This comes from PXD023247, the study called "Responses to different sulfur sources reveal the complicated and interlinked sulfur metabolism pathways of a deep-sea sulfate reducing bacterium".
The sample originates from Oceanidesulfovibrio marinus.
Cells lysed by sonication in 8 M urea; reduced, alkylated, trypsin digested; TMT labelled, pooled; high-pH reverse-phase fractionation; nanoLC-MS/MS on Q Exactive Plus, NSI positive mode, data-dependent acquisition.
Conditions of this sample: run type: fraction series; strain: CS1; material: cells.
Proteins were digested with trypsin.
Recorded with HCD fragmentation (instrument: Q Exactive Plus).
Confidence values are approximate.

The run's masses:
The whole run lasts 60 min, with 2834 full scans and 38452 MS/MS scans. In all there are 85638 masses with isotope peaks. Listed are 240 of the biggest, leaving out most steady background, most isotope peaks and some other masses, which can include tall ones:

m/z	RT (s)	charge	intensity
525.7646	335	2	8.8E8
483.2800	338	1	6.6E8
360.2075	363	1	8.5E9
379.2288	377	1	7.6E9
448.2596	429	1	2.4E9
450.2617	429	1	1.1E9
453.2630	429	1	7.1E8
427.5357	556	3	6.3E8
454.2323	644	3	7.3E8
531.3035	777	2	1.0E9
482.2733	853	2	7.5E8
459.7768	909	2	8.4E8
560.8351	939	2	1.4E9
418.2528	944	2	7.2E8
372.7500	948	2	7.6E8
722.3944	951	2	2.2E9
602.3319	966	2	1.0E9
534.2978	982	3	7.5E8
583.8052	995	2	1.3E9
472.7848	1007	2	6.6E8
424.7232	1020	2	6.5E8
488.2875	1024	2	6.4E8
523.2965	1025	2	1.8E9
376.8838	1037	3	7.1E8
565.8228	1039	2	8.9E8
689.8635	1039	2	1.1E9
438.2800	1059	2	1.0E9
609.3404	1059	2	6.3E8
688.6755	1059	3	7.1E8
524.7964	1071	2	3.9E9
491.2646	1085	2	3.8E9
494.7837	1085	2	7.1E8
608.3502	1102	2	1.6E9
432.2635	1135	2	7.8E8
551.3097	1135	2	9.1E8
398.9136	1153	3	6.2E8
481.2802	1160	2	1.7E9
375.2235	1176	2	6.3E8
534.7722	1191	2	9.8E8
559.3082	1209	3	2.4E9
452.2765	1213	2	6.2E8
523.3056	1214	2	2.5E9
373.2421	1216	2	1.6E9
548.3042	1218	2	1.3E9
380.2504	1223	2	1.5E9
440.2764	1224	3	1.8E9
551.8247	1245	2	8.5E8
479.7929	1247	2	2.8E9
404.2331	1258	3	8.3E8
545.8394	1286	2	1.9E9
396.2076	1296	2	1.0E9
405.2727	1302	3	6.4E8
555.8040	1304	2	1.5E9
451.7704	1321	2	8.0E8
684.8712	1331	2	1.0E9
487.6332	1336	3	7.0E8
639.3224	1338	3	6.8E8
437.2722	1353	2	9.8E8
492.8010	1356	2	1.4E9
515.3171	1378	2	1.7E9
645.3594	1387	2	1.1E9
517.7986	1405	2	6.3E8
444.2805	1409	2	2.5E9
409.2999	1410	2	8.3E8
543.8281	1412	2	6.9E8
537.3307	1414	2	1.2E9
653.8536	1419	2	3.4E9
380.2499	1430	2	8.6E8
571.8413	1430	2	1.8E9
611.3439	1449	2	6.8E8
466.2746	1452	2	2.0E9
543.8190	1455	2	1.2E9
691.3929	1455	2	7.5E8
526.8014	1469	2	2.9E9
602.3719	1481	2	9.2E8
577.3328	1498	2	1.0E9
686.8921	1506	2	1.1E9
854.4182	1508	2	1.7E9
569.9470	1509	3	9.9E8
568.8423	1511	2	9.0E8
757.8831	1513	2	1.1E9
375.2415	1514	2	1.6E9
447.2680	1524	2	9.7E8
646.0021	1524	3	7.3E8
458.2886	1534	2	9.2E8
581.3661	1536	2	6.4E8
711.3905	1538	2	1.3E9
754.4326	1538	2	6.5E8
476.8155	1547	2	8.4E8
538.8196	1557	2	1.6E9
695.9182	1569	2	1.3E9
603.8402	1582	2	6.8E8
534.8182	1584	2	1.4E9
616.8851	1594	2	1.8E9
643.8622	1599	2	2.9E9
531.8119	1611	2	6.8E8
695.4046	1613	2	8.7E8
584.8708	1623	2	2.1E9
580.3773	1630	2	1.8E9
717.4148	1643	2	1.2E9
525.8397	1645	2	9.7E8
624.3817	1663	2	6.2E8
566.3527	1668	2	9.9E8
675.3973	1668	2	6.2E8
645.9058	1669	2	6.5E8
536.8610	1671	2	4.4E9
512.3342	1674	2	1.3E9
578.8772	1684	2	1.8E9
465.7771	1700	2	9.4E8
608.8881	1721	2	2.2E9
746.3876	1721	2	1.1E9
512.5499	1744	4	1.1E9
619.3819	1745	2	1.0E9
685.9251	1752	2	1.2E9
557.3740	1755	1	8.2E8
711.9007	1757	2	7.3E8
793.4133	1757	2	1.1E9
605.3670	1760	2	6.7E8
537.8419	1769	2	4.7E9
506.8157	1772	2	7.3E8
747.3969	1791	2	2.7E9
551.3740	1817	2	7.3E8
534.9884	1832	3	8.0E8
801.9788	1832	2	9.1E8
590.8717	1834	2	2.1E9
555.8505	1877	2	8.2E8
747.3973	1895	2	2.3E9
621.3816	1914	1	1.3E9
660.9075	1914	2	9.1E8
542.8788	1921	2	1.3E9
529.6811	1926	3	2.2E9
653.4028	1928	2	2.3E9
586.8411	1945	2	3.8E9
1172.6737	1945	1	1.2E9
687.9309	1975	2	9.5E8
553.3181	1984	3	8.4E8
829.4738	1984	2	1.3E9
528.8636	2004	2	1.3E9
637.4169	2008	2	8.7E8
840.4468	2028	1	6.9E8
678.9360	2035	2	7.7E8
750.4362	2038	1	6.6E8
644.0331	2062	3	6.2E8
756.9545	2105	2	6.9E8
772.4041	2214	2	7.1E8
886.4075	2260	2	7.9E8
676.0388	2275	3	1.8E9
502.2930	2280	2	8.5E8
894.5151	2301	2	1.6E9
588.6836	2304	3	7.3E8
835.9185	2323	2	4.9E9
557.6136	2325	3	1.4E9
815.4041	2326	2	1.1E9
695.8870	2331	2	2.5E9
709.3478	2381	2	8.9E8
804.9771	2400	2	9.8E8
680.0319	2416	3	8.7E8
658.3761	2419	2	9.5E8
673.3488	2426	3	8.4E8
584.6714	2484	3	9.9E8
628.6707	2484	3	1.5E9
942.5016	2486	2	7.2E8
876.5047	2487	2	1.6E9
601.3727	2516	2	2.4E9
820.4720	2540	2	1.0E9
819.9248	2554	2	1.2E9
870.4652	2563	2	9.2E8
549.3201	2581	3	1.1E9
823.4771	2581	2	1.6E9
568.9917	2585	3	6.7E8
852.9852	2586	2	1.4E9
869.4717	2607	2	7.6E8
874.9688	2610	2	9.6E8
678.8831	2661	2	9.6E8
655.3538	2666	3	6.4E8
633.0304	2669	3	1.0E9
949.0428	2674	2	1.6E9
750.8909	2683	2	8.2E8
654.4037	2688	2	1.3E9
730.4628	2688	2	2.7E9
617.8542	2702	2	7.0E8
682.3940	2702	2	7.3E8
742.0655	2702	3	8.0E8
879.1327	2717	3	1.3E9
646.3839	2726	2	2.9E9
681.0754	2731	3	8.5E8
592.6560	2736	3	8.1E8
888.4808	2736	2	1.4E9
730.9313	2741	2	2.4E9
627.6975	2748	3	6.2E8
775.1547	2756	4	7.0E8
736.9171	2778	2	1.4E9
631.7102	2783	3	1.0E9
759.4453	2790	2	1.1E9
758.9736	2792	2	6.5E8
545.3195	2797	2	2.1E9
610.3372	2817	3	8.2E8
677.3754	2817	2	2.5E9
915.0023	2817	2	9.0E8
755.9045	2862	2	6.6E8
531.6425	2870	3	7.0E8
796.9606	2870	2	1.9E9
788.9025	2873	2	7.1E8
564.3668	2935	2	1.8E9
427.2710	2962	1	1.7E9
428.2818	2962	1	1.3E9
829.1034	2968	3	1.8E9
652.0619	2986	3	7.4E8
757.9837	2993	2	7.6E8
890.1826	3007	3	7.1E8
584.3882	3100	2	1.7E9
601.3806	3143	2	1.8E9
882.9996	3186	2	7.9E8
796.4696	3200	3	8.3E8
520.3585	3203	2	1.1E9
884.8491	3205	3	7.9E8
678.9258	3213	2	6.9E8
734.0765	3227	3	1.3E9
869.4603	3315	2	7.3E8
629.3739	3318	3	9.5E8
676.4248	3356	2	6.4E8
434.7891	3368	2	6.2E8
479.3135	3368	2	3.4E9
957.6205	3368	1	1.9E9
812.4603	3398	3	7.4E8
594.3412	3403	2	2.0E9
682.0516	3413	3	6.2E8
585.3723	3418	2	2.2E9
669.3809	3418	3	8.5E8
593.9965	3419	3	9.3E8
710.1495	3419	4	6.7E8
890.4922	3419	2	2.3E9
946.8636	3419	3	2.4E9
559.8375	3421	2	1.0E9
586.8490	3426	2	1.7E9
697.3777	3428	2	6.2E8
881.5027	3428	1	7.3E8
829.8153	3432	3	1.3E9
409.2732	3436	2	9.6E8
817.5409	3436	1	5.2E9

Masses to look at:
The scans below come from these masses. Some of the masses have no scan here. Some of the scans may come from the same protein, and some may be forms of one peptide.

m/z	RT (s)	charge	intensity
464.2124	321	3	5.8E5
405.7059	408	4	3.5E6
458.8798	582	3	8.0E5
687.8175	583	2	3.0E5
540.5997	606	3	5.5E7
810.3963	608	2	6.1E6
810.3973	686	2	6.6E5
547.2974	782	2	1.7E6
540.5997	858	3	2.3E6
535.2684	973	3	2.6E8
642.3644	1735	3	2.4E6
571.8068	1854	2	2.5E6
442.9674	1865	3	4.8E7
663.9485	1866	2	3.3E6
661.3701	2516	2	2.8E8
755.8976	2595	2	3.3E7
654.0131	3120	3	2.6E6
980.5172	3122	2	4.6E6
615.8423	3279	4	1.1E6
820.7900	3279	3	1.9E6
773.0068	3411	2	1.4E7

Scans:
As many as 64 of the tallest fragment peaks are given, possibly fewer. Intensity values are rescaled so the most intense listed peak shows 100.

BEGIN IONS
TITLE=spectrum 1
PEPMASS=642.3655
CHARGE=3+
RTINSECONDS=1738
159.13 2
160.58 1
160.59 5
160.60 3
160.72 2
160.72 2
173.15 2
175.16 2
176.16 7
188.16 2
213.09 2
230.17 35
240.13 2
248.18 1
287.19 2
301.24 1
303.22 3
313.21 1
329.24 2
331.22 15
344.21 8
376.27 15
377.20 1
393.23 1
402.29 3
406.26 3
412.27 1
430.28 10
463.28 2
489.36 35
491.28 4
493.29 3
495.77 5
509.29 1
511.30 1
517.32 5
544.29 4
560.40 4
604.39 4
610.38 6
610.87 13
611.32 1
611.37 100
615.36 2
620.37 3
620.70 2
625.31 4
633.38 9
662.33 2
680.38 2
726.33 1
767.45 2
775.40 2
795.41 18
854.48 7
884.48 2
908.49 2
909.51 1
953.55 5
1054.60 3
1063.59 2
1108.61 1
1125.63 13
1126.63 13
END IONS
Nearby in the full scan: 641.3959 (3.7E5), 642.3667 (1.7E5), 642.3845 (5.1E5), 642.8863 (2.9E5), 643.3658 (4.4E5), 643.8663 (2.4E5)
Peak assignments:
230.17 whole tag
489.36 y2
376.27 y1
495.77 b4^2+
775.40 b9^2+
Proposed sequence: (tmt)-K(tmt)C(cam)QDMESVLK(tmt)
Chance of being right: 0.90
Next best: none
Probable second peptide in the scan: (tmt)-TVSYDLK(tmt) (2+, m/z 642.38): b2 430.28, b3 517.32, y3 604.39, b4 680.38, y4 767.45, b5 795.41, y5 854.48, b6 908.49, y6 953.55

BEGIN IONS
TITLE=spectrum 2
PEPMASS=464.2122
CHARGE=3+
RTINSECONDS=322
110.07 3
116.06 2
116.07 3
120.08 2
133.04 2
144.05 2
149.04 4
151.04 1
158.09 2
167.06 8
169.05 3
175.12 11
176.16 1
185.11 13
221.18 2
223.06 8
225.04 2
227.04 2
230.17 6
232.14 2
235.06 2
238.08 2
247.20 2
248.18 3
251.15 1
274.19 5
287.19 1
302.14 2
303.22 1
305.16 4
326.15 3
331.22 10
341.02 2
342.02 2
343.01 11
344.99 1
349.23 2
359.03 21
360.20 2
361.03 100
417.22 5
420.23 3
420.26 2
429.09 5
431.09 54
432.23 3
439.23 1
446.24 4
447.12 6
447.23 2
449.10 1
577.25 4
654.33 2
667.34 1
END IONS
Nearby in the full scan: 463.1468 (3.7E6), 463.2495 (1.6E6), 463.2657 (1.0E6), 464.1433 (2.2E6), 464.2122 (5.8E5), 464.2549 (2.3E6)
Peak assignments:
175.12 y1
417.22 y4
577.25 y5
110.07 imm H
326.15 b3
133.04 imm C(cam)
232.14 y2
360.20 y3
158.09 y1-NH3
439.23 b4
667.34 b6
Proposed sequence: TSHLVEM(ox)C(cam)GQGR
Chance of being right: 0.90
Next best: none

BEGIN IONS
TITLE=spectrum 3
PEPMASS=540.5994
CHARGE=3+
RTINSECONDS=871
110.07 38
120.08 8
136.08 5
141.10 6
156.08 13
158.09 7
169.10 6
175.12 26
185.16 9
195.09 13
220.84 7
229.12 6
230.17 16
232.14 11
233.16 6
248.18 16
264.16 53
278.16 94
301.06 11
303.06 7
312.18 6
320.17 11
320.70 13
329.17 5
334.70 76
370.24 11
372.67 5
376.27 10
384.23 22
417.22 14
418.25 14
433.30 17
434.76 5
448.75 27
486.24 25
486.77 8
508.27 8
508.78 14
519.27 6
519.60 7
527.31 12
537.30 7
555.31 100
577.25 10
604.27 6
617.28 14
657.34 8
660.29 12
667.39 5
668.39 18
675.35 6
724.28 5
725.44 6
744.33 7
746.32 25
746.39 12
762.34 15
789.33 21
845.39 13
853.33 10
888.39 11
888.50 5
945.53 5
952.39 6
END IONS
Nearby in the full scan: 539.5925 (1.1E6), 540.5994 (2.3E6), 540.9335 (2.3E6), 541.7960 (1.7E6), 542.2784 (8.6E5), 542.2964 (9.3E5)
Compared with scan 2, the neutral mass is about 229.16 Da heavier. Shared peaks include that scan's y1, y2, y4 and y5. Shifted by that mass: that scan's b3 to 555.31, b4 to 668.39.
Peak assignments:
555.31 b3
278.16 b3^2+
334.70 b4^2+
110.07 imm H
448.75 b6^2+
175.12 y1
384.23 b5^2+
789.33 y7-CH4SO
668.39 b4
230.17 whole tag
417.22 y4
418.25 b2
527.31 a3
660.29 y6-CH4SO
888.39 y8-CH4SO
232.14 y2
853.33 y7
577.25 y5
158.09 y1-NH3
519.60 p-CH4SO^3+ isotope
537.30 b3-H2O
229.12 internal-VE
952.39 y8
519.27 p-CH4SO^3+
724.28 y6
Proposed sequence: (tmt)-TSHLVEM(ox)C(cam)GQGR
Chance of being right: 0.99
Next best: none

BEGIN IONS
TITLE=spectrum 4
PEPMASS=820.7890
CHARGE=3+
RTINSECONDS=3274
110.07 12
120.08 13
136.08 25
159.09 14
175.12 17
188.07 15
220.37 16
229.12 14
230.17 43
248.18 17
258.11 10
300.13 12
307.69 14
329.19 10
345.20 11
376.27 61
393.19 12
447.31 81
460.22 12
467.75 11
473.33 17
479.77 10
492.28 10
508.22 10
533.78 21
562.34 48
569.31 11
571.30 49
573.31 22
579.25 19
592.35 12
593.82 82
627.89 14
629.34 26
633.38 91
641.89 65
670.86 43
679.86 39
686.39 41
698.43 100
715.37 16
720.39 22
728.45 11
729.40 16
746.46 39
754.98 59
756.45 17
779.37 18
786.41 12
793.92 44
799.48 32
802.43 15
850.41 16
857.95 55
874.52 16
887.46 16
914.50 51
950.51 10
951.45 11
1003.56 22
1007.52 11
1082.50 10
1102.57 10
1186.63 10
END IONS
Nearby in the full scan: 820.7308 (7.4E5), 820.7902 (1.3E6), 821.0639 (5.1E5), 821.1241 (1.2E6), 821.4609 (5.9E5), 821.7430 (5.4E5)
Peak assignments:
633.38 y4
593.82 b8^2+
447.31 y2
376.27 y1
857.95 b13^2+
914.50 b14^2+
562.34 y3
793.92 b12^2+
670.86 b10-H2O^2+
230.17 whole tag
746.46 y5
679.86 b10^2+
629.34 b9^2+
720.39 b11-H2O^2+
1003.56 y7
729.40 b11^2+
874.52 y6
159.09 imm W
307.69 b3^2+
229.12 internal-LD
728.45 y5-H2O
1007.52 b16^2+
479.77 b6^2+
1186.63 b8
258.11 internal-EQ
Proposed sequence: (tmt)-RLDSAWLDATVEQLADAK(tmt)
Chance of being right: 0.99
Next best: none

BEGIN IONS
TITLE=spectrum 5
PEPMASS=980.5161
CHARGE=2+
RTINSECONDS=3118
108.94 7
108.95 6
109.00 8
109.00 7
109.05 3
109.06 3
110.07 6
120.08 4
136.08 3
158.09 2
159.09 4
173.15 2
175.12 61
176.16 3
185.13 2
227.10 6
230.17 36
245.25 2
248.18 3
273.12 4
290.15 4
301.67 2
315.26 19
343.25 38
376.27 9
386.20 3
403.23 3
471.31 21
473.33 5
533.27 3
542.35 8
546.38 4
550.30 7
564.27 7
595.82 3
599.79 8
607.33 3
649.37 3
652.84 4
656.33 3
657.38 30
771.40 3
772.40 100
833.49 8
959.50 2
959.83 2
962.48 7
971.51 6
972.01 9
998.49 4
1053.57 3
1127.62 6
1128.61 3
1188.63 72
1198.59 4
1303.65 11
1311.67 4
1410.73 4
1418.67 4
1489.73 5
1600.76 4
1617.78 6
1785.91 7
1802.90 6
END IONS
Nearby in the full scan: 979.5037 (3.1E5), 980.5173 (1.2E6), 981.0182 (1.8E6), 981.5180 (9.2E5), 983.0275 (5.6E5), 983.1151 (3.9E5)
Peak assignments:
772.40 b5
1188.63 y10
175.12 y1
343.25 b1
230.17 whole tag
657.38 b4
471.31 b2
315.26 a1
1303.65 y11
972.01 p-NH3^2+
833.49 y7
542.35 b3
1785.91 b14
550.30 y4
227.10 internal-PE
1617.78 y14
971.51 p-H2O^2+
1489.73 y13
273.12 y2-NH3
998.49 b7
1198.59 b9
290.15 y2
1311.67 b10
120.08 imm F
1410.73 b11
1418.67 y12
533.27 y4-NH3
386.20 y3-NH3
649.37 y5
403.23 y3
158.09 y1-NH3
185.13 internal-AL
Proposed sequence: (tmt)-IQADDPEEALVFLDR
Chance of being right: 0.99
Next best: none

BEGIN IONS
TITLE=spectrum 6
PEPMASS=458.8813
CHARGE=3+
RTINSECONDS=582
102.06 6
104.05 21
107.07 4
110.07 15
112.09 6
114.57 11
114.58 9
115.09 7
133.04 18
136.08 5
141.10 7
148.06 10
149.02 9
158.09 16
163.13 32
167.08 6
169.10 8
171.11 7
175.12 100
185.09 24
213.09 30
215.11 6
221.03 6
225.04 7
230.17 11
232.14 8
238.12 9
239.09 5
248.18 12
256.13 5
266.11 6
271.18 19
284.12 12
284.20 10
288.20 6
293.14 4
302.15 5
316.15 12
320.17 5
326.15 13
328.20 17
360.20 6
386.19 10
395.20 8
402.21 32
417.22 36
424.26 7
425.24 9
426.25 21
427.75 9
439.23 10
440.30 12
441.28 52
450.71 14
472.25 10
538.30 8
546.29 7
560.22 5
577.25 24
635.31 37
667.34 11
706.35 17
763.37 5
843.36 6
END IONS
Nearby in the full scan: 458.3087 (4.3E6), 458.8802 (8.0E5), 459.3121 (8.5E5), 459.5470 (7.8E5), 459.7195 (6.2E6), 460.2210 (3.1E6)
Compared with scan 2, this peptide measures about 15.99 Da lighter. Shared peaks include that scan's b3, b4, b6, y1, y2, y3, y4 and y5.
Peak assignments:
175.12 y1
417.22 y4
577.25 y5
104.05 imm M
133.04 imm C(cam)
158.09 y1-NH3
110.07 imm H
326.15 b3
667.34 b6
439.23 b4
232.14 y2
538.30 b5
360.20 y3
102.06 imm E
215.11 y2-NH3
112.09 imm R-NH3
560.22 y5-NH3
Proposed sequence: TSHLVEMC(cam)GQGR
Chance of being right: 0.99
Next best: none

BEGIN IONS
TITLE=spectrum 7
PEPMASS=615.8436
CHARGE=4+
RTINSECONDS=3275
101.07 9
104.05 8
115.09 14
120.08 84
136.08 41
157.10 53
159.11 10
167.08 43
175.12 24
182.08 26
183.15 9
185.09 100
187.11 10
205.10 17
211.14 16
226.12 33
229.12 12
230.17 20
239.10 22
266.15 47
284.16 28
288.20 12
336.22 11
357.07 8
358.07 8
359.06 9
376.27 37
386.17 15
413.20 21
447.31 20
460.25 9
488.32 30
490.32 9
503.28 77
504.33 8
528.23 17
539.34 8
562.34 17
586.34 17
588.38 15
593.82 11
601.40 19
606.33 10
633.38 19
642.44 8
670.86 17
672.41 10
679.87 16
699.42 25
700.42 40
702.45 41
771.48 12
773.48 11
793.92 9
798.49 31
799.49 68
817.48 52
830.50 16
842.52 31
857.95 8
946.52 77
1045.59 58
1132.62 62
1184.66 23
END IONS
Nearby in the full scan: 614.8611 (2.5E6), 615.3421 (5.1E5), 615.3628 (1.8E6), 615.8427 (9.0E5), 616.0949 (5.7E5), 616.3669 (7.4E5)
Same neutral mass as scan 4, in a different charge state and at about the same time. The peaks in common include that scan's b8^2+, b10^2+, b12^2+, b13^2+, y1, y2, y3 and y4.
Peak assignments:
376.27 y1
230.17 whole tag
447.31 y2
633.38 y4
562.34 y3
670.86 b10-H2O^2+
679.87 b10^2+
593.82 b8^2+
793.92 b12^2+
101.07 imm Q
857.95 b13^2+
Proposed sequence: (tmt)-RLDSAWLDATVEQLADAK(tmt)
Chance of being right: 0.90
Next best: none

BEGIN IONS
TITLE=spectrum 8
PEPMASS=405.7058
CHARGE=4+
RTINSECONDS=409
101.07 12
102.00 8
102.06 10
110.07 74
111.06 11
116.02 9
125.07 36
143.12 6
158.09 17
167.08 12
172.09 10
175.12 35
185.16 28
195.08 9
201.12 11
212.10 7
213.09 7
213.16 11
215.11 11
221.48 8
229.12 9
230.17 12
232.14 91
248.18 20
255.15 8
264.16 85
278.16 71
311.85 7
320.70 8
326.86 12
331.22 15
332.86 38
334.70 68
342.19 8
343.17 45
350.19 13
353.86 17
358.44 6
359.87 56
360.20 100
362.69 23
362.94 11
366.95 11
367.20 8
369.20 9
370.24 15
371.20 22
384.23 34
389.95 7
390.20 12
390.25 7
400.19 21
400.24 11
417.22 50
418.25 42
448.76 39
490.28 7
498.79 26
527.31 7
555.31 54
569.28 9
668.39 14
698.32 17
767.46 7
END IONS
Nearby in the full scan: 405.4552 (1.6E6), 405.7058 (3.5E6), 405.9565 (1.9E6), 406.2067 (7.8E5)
Same neutral mass as scan 3, in a different charge state, but 8 min earlier. Recurring here: that scan's b3^2+, b4, b4^2+, b5^2+, b6^2+, y1, y2 and y4.
Peak assignments:
360.20 y3
232.14 y2
110.07 imm H
278.16 b3^2+
334.70 b4^2+
555.31 b3
417.22 y4
343.17 y3-NH3
418.25 b2
448.76 b6^2+
175.12 y1
384.23 b5^2+
185.16 internal-LV-CO
400.19 y4-NH3
158.09 y1-NH3
331.22 b1
668.39 b4
101.07 imm Q
230.17 whole tag
201.12 internal-VE-CO
213.16 internal-LV
215.11 y2-NH3
400.24 b2-H2O
102.06 imm E
172.09 y3-NH3^2+
229.12 internal-VE
342.19 y3-H2O
527.31 a3
390.25 a2
767.46 b5
Proposed sequence: (tmt)-TSHLVEM(ox)C(cam)GQGR
Chance of being right: 0.90
Next best: none

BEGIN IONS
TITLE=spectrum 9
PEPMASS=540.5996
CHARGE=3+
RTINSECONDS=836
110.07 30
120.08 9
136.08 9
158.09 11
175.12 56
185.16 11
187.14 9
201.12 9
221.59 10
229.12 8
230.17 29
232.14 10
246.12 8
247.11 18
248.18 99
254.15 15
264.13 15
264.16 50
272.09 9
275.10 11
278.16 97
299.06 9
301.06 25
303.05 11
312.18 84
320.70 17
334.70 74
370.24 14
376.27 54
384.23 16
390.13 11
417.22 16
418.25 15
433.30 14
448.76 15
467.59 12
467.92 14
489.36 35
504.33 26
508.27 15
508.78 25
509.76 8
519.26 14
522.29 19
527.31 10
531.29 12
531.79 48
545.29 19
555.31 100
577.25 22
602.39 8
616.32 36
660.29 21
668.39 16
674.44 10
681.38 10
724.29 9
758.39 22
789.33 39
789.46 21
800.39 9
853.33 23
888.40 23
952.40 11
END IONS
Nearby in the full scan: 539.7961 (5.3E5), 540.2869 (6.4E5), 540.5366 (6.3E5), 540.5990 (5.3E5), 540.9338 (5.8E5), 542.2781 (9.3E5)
The same precursor as scan 3. Shared peaks include scan 3's b6^2+, y1, y2, y4, y5, y6, y7 and y8.
Peak assignments:
555.31 b3
278.16 b3^2+
334.70 b4^2+
175.12 y1
789.33 y7-CH4SO
110.07 imm H
230.17 whole tag
853.33 y7
888.40 y8-CH4SO
577.25 y5
660.29 y6-CH4SO
417.22 y4
384.23 b5^2+
668.39 b4
448.76 b6^2+
418.25 b2
519.26 p-CH4SO^3+
952.40 y8
158.09 y1-NH3
527.31 a3
232.14 y2
724.29 y6
Proposed sequence: (tmt)-TSHLVEM(ox)C(cam)GQGR
Chance of being right: 0.99
Next best: none

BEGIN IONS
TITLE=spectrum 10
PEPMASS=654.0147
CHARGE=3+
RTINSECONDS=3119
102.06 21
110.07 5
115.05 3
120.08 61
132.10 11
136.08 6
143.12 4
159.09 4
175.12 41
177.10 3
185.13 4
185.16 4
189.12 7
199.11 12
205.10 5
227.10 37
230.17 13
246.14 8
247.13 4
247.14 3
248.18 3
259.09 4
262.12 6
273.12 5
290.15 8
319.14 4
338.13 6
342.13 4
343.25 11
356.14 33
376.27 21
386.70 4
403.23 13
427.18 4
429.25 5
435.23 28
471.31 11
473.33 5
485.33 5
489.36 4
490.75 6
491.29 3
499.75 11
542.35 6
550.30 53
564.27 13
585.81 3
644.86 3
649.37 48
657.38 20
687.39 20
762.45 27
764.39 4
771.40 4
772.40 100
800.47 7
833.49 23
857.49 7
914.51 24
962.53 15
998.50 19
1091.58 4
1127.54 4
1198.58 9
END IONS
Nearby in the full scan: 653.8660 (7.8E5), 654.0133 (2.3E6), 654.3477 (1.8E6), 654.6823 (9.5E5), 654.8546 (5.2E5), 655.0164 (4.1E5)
Same neutral mass as scan 5, at another charge and at about the same time. Recurring here: that scan's b7, b9, y1, y2, y3, y4, y5 and y7.
Peak assignments:
772.40 b5
120.08 imm F
550.30 y4
649.37 y5
175.12 y1
227.10 internal-PE
356.14 internal-PEE
762.45 y6
833.49 y7
102.06 imm E
657.38 b4
998.50 b7
962.53 y8
230.17 whole tag
403.23 y3
199.11 internal-PE-CO
471.31 b2
343.25 b1
1198.58 b9
290.15 y2
542.35 b3
338.13 internal-PEE-H2O
273.12 y2-NH3
1091.58 y9
427.18 internal-PEEA
185.13 internal-AL
259.09 internal-EE
1127.54 b8
342.13 internal-DPE
247.14 internal-VF
585.81 y10-H2O^2+
Proposed sequence: (tmt)-IQADDPEEALVFLDR
Chance of being right: 0.99
Next best: none

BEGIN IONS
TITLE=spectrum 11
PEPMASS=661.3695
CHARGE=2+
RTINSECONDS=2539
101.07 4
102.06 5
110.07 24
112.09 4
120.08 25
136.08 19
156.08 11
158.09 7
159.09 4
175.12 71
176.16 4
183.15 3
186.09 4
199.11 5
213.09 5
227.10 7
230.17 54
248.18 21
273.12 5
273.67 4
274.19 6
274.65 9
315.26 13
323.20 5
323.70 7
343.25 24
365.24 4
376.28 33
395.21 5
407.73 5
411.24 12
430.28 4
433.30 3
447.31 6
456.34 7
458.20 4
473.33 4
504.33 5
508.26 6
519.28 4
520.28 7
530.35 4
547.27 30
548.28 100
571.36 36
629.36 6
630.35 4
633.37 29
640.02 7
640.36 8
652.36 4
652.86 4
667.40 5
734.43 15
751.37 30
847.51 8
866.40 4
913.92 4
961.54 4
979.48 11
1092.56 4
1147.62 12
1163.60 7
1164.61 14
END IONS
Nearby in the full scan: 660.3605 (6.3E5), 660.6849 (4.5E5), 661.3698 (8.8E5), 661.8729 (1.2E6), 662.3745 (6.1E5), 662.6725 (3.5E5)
Peak assignments:
175.12 y1
230.17 whole tag
571.36 b3
751.37 y6
343.25 b1
136.08 imm Y
734.43 b4
315.26 a1
1147.62 b8
979.48 y8
847.51 b5
158.09 y1-NH3
456.34 b2
273.12 y2-NH3
112.09 imm R-NH3
652.86 p-NH3^2+
652.36 p-H2O^2+
866.40 y7
458.20 y4-NH3
Proposed sequence: (tmt)-ILDYINADR
Chance of being right: 0.99
Next best: none

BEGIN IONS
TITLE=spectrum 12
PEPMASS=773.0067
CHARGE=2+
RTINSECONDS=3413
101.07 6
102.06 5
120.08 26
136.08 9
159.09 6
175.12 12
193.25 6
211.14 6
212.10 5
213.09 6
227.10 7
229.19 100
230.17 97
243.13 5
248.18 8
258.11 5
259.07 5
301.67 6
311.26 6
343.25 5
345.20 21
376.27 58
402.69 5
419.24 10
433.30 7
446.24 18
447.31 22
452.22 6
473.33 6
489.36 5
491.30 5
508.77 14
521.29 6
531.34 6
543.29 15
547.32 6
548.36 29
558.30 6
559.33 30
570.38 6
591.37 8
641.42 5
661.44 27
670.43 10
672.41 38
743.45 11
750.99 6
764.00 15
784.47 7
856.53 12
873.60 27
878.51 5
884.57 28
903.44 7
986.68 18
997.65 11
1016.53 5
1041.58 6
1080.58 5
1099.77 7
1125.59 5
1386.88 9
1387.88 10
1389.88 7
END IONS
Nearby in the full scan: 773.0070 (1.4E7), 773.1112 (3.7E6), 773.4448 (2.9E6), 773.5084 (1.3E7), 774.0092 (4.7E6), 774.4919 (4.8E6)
Peak assignments:
230.17 whole tag
376.27 y1
672.41 b4
559.33 b3
548.36 y3
884.57 b6
873.60 y6
661.44 y4
447.31 y2
345.20 b1
446.24 b2
986.68 y7
764.00 p-H2O^2+
997.65 b7
1099.77 y8
531.34 a3
Proposed sequence: (tmt)-DTIIVLLTAK(tmt)
Chance of being right: 0.99
Next best: none

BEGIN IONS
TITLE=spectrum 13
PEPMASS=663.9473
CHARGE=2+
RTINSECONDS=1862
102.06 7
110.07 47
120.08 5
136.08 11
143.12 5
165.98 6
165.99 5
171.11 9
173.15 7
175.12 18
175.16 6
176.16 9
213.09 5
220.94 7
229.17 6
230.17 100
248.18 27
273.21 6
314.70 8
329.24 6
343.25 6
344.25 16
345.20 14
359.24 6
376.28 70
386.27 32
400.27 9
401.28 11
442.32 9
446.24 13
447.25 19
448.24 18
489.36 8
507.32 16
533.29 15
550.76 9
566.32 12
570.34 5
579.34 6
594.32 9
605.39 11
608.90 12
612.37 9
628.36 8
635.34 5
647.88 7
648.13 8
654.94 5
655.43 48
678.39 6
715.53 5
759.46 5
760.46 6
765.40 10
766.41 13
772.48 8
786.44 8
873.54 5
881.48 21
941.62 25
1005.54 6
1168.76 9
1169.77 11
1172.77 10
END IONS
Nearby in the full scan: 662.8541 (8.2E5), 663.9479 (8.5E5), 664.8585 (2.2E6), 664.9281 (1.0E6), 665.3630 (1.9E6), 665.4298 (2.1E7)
Peak assignments:
230.17 whole tag
376.28 y1
655.43 p-NH3^2+
386.27 b1
941.62 y6
612.37 b3
489.36 y2
102.06 imm E
654.94 p-H2O^2+
715.53 y4
Proposed sequence: (tmt)-RPELLIK(tmt)
Chance of being right: 0.90
Next best: none
Probable second peptide in the scan: (tmt)-VLYPGLPDHPGHDIAR (3+, m/z 662.70): y1 175.12, y3 359.24, b2 442.32, b3 605.39, b5 759.46, y7 765.40

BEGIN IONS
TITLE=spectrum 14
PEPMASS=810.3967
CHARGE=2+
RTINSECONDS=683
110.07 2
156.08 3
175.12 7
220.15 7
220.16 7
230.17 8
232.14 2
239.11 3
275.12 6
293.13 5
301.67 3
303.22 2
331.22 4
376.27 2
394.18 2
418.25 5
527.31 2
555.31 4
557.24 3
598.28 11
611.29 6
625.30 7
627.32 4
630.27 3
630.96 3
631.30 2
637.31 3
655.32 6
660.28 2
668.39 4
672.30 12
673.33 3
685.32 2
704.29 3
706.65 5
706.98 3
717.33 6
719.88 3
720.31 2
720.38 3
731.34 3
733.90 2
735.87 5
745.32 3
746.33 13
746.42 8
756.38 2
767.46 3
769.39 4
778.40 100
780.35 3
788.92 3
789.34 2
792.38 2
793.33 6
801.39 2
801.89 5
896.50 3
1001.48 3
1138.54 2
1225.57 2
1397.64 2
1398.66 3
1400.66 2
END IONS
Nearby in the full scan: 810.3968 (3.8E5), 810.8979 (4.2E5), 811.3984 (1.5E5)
The same neutral mass as scan 9, in a different charge state, but 3 min earlier. Shared peaks include scan 9's b2, b3, b4, y1 and y2.
Peak assignments:
778.40 p-CH4SO^2+
230.17 whole tag
175.12 y1
418.25 b2
668.39 b4
555.31 b3
331.22 b1
767.46 b5
896.50 b6
1001.48 y9-CH4SO
1225.57 y11-CH4SO
660.28 y6-CH4SO
110.07 imm H
801.39 p-H2O^2+
1138.54 y10-CH4SO
527.31 a3
232.14 y2
303.22 a1
Proposed sequence: (tmt)-TSHLVEM(ox)C(cam)GQGR
Chance of being right: 0.90
Next best: none

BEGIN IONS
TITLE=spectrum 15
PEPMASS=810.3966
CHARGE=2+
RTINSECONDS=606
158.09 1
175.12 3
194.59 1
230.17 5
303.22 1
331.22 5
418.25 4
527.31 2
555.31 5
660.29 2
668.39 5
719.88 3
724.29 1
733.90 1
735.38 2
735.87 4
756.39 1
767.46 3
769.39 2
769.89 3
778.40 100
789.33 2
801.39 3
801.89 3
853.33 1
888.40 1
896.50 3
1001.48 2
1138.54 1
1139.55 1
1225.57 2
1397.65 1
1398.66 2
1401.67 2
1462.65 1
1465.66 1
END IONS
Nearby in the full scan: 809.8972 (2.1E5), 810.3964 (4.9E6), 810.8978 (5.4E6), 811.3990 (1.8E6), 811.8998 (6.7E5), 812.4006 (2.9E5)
Same precursor as scan 14. Shared peaks include scan 14's b1, b2, b3, b4, b5, b6 and y1.
Peak assignments:
778.40 p-CH4SO^2+
331.22 b1
555.31 b3
668.39 b4
230.17 whole tag
418.25 b2
801.89 p-NH3^2+
767.46 b5
896.50 b6
175.12 y1
801.39 p-H2O^2+
660.29 y6-CH4SO
527.31 a3
789.33 y7-CH4SO
1001.48 y9-CH4SO
1225.57 y11-CH4SO
888.40 y8-CH4SO
1139.55 y10-CH4SO isotope
303.22 a1
853.33 y7
1138.54 y10-CH4SO
158.09 y1-NH3
724.29 y6
Proposed sequence: (tmt)-TSHLVEM(ox)C(cam)GQGR
Chance of being right: 0.99
Next best: none

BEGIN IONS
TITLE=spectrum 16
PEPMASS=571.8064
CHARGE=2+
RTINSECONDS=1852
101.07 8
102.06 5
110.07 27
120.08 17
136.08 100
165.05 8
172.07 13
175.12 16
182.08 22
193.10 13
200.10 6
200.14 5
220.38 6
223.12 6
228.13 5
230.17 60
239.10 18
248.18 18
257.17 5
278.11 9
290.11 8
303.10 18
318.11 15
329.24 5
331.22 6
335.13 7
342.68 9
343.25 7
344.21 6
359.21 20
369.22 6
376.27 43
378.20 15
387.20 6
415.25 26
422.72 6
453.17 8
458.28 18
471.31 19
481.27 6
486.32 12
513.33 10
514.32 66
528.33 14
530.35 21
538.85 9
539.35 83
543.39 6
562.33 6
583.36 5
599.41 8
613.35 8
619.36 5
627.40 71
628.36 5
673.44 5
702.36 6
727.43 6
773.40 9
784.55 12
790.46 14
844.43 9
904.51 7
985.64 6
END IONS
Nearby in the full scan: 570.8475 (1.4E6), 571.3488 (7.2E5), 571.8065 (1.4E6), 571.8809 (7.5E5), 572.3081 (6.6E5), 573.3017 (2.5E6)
Peak assignments:
136.08 imm Y
627.40 b4
514.32 b3
230.17 whole tag
415.25 b2
182.08 y1
239.10 y2
790.46 b5
486.32 a3
101.07 imm Q
599.41 a4
904.51 b6
335.13 y3-H2O
Proposed sequence: (tmt)-GQVLYNGY
Chance of being right: 0.99
Next best: none

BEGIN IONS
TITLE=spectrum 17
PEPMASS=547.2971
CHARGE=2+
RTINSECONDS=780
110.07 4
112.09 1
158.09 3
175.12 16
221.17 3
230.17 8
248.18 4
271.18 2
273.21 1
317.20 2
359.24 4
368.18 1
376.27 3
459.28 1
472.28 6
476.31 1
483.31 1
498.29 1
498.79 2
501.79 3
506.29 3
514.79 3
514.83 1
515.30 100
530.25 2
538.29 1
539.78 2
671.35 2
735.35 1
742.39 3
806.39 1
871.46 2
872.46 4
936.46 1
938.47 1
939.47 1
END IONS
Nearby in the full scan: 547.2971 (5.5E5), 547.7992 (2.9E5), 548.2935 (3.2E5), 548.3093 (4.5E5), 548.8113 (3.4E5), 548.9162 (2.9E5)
Peak assignments:
515.30 p-CH4SO^2+
175.12 y1
230.17 whole tag
359.24 y3
158.09 y1-NH3
742.39 b6-CH4SO
671.35 b5-CH4SO
271.18 y2-NH3
317.20 b1
112.09 imm R-NH3
538.29 p-H2O^2+
735.35 b5
459.28 b3
806.39 b6
Proposed sequence: (tmt)-SAAM(ox)EALR
Chance of being right: 0.99
Next best: none

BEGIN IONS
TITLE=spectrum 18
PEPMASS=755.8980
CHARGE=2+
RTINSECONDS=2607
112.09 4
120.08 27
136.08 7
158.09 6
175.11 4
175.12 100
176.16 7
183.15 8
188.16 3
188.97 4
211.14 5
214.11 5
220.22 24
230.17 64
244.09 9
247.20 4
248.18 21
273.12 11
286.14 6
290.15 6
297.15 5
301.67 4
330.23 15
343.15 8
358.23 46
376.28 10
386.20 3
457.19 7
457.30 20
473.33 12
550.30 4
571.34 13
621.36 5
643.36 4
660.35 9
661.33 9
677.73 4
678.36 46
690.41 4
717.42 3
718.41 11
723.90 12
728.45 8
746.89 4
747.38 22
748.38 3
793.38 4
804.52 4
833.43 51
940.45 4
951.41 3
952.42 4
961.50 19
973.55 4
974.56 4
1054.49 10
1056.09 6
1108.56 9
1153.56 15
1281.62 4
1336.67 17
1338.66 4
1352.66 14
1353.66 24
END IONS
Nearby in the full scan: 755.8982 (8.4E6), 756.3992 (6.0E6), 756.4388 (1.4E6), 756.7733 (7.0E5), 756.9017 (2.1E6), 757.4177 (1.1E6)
Peak assignments:
175.12 y1
230.17 whole tag
833.43 b5
358.23 b1
678.36 y5
120.08 imm F
747.38 p-NH3^2+
457.30 b2
961.50 b6
1336.67 b9
330.23 a1
1153.56 y9
571.34 b3
273.12 y2-NH3
718.41 b4
1054.49 y8
661.33 y5-NH3
244.09 internal-DQ
1108.56 b7
660.35 y5-H2O
158.09 y1-NH3
290.15 y2
690.41 a4
112.09 imm R-NH3
746.89 p-H2O^2+
793.38 y6
940.45 y7
550.30 y4
386.20 y3-NH3
Proposed sequence: (tmt)-QVNFDQFLDR
Chance of being right: 0.99
Next best: none

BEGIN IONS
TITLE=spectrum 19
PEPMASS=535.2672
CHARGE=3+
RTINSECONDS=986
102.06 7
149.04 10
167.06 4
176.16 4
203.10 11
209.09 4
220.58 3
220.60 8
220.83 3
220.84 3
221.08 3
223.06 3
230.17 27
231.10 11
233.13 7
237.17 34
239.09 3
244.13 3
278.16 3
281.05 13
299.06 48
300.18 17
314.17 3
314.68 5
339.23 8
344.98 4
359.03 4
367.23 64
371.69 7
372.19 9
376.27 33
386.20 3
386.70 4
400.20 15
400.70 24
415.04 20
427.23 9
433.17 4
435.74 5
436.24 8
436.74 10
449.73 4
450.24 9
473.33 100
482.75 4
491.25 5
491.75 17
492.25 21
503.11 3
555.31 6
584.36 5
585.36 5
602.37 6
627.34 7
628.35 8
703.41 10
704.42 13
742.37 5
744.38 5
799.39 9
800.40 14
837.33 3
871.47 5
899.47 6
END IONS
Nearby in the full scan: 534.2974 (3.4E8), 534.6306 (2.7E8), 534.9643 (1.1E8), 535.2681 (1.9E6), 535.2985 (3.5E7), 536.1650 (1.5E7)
Compared with scan 3, the neutral mass is about 16.00 Da lighter. Shared peaks include that scan's b3 and b3^2+. Shifted by that mass: that scan's y7 to 837.33.
Peak assignments:
230.17 whole tag
400.20 y4-NH3
102.06 imm E
555.31 b3
278.16 b3^2+
837.33 y7
Proposed sequence: (tmt)-TSHLVEMC(cam)GQGR
Chance of being right: 0.60
Next best: none

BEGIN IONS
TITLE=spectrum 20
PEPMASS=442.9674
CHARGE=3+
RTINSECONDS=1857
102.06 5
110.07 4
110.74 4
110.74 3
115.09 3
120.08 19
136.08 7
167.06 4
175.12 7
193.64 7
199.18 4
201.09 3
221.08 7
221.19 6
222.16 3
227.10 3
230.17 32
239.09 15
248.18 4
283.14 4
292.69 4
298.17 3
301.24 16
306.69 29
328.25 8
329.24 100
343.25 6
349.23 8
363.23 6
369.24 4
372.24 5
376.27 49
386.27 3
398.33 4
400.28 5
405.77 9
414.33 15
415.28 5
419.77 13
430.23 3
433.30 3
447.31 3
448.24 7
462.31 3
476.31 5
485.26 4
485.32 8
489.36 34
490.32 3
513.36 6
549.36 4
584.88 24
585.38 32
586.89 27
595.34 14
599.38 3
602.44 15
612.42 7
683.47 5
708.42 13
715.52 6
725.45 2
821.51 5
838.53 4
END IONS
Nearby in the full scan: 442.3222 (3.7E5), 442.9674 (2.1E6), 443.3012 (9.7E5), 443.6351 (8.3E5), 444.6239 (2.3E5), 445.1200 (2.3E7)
Same neutral mass as scan 13, at another charge and at about the same time. The peaks in common include that scan's b1, y1, y2 and y4.
Peak assignments:
376.27 y1
489.36 y2
230.17 whole tag
306.69 b3^2+
602.44 y3
595.34 b3-NH3
708.42 b4-NH3
419.77 b5^2+
193.64 b1^2+
715.52 y4
363.23 b4^2+
102.06 imm E
476.31 b6^2+
821.51 b5-NH3
838.53 b5
462.31 y6-H2O^2+
386.27 b1
298.17 b3-NH3^2+
725.45 b4
Proposed sequence: (tmt)-RPELLIK(tmt)
Chance of being right: 0.99
Next best: none

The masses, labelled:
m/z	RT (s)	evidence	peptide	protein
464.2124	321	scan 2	TSHLVEM(ox)C(cam)GQGR	ABC transporter ATP-binding protein (A0A6P1ZJG6)
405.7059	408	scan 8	(tmt)-TSHLVEM(ox)C(cam)GQGR	ABC transporter ATP-binding protein (A0A6P1ZJG6)
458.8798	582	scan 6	TSHLVEMC(cam)GQGR	ABC transporter ATP-binding protein (A0A6P1ZJG6)
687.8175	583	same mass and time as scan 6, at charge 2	TSHLVEMC(cam)GQGR	ABC transporter ATP-binding protein (A0A6P1ZJG6)
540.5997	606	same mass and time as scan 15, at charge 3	(tmt)-TSHLVEM(ox)C(cam)GQGR	ABC transporter ATP-binding protein (A0A6P1ZJG6)
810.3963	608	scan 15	(tmt)-TSHLVEM(ox)C(cam)GQGR	ABC transporter ATP-binding protein (A0A6P1ZJG6)
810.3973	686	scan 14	(tmt)-TSHLVEM(ox)C(cam)GQGR	ABC transporter ATP-binding protein (A0A6P1ZJG6)
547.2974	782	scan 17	(tmt)-SAAM(ox)EALR	Adenylate cyclase class-I N-terminal domain-containing protein (A0ABX6NIJ5)
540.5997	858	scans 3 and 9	(tmt)-TSHLVEM(ox)C(cam)GQGR	ABC transporter ATP-binding protein (A0A6P1ZJG6)
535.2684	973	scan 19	(tmt)-TSHLVEMC(cam)GQGR (uncertain)	ABC transporter ATP-binding protein (A0A6P1ZJG6), if the peptide is right
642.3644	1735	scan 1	(tmt)-K(tmt)C(cam)QDMESVLK(tmt)	Class II aldolase/adducin N-terminal domain-containing protein (A0ABX6NKY1)
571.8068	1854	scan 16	(tmt)-GQVLYNGY	ABC transporter ATP-binding protein (A0A6P1ZJG6)
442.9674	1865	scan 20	(tmt)-RPELLIK(tmt)	Class II aldolase/adducin N-terminal domain-containing protein (A0ABX6NKY1)
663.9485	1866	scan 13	(tmt)-RPELLIK(tmt)	Class II aldolase/adducin N-terminal domain-containing protein (A0ABX6NKY1)
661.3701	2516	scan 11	(tmt)-ILDYINADR	ABC transporter ATP-binding protein (A0A6P1ZJG6)
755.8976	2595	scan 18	(tmt)-QVNFDQFLDR	ABC transporter ATP-binding protein (A0A6P1ZJG6)
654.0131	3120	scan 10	(tmt)-IQADDPEEALVFLDR	Adenylate cyclase class-I N-terminal domain-containing protein (A0ABX6NIJ5)
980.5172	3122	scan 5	(tmt)-IQADDPEEALVFLDR	Adenylate cyclase class-I N-terminal domain-containing protein (A0ABX6NIJ5)
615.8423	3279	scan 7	(tmt)-RLDSAWLDATVEQLADAK(tmt)	Adenylate cyclase class-I N-terminal domain-containing protein (A0ABX6NIJ5)
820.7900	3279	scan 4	(tmt)-RLDSAWLDATVEQLADAK(tmt)	Adenylate cyclase class-I N-terminal domain-containing protein (A0ABX6NIJ5)
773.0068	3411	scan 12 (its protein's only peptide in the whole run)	(tmt)-DTIIVLLTAK(tmt)	Response regulator (A0A6P1ZGV3) (rests on one peptide)

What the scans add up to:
- Scans 1, 13 and 20: 2 peptides of Class II aldolase/adducin N-terminal domain-containing protein (E8L03_15680, A0ABX6NKY1). These scans cover residues 247-253 and 309-318 of its 354 residues.
- Scans 2, 3, 6, 8, 9, 11, 14, 15, 16 and 18: 4 peptides of ABC transporter ATP-binding protein (DQK91_11760, A0A6P1ZJG6). These scans cover residues 95-106, 116-125 and 209-225 of its 252 residues. Scan 19 may belong here too.
- Scans 4, 5, 7, 10 and 17: 3 peptides of Adenylate cyclase class-I N-terminal domain-containing protein (E8L03_13445, A0ABX6NIJ5). These scans cover residues 147-161, 266-273 and 333-350 of its 1300 residues.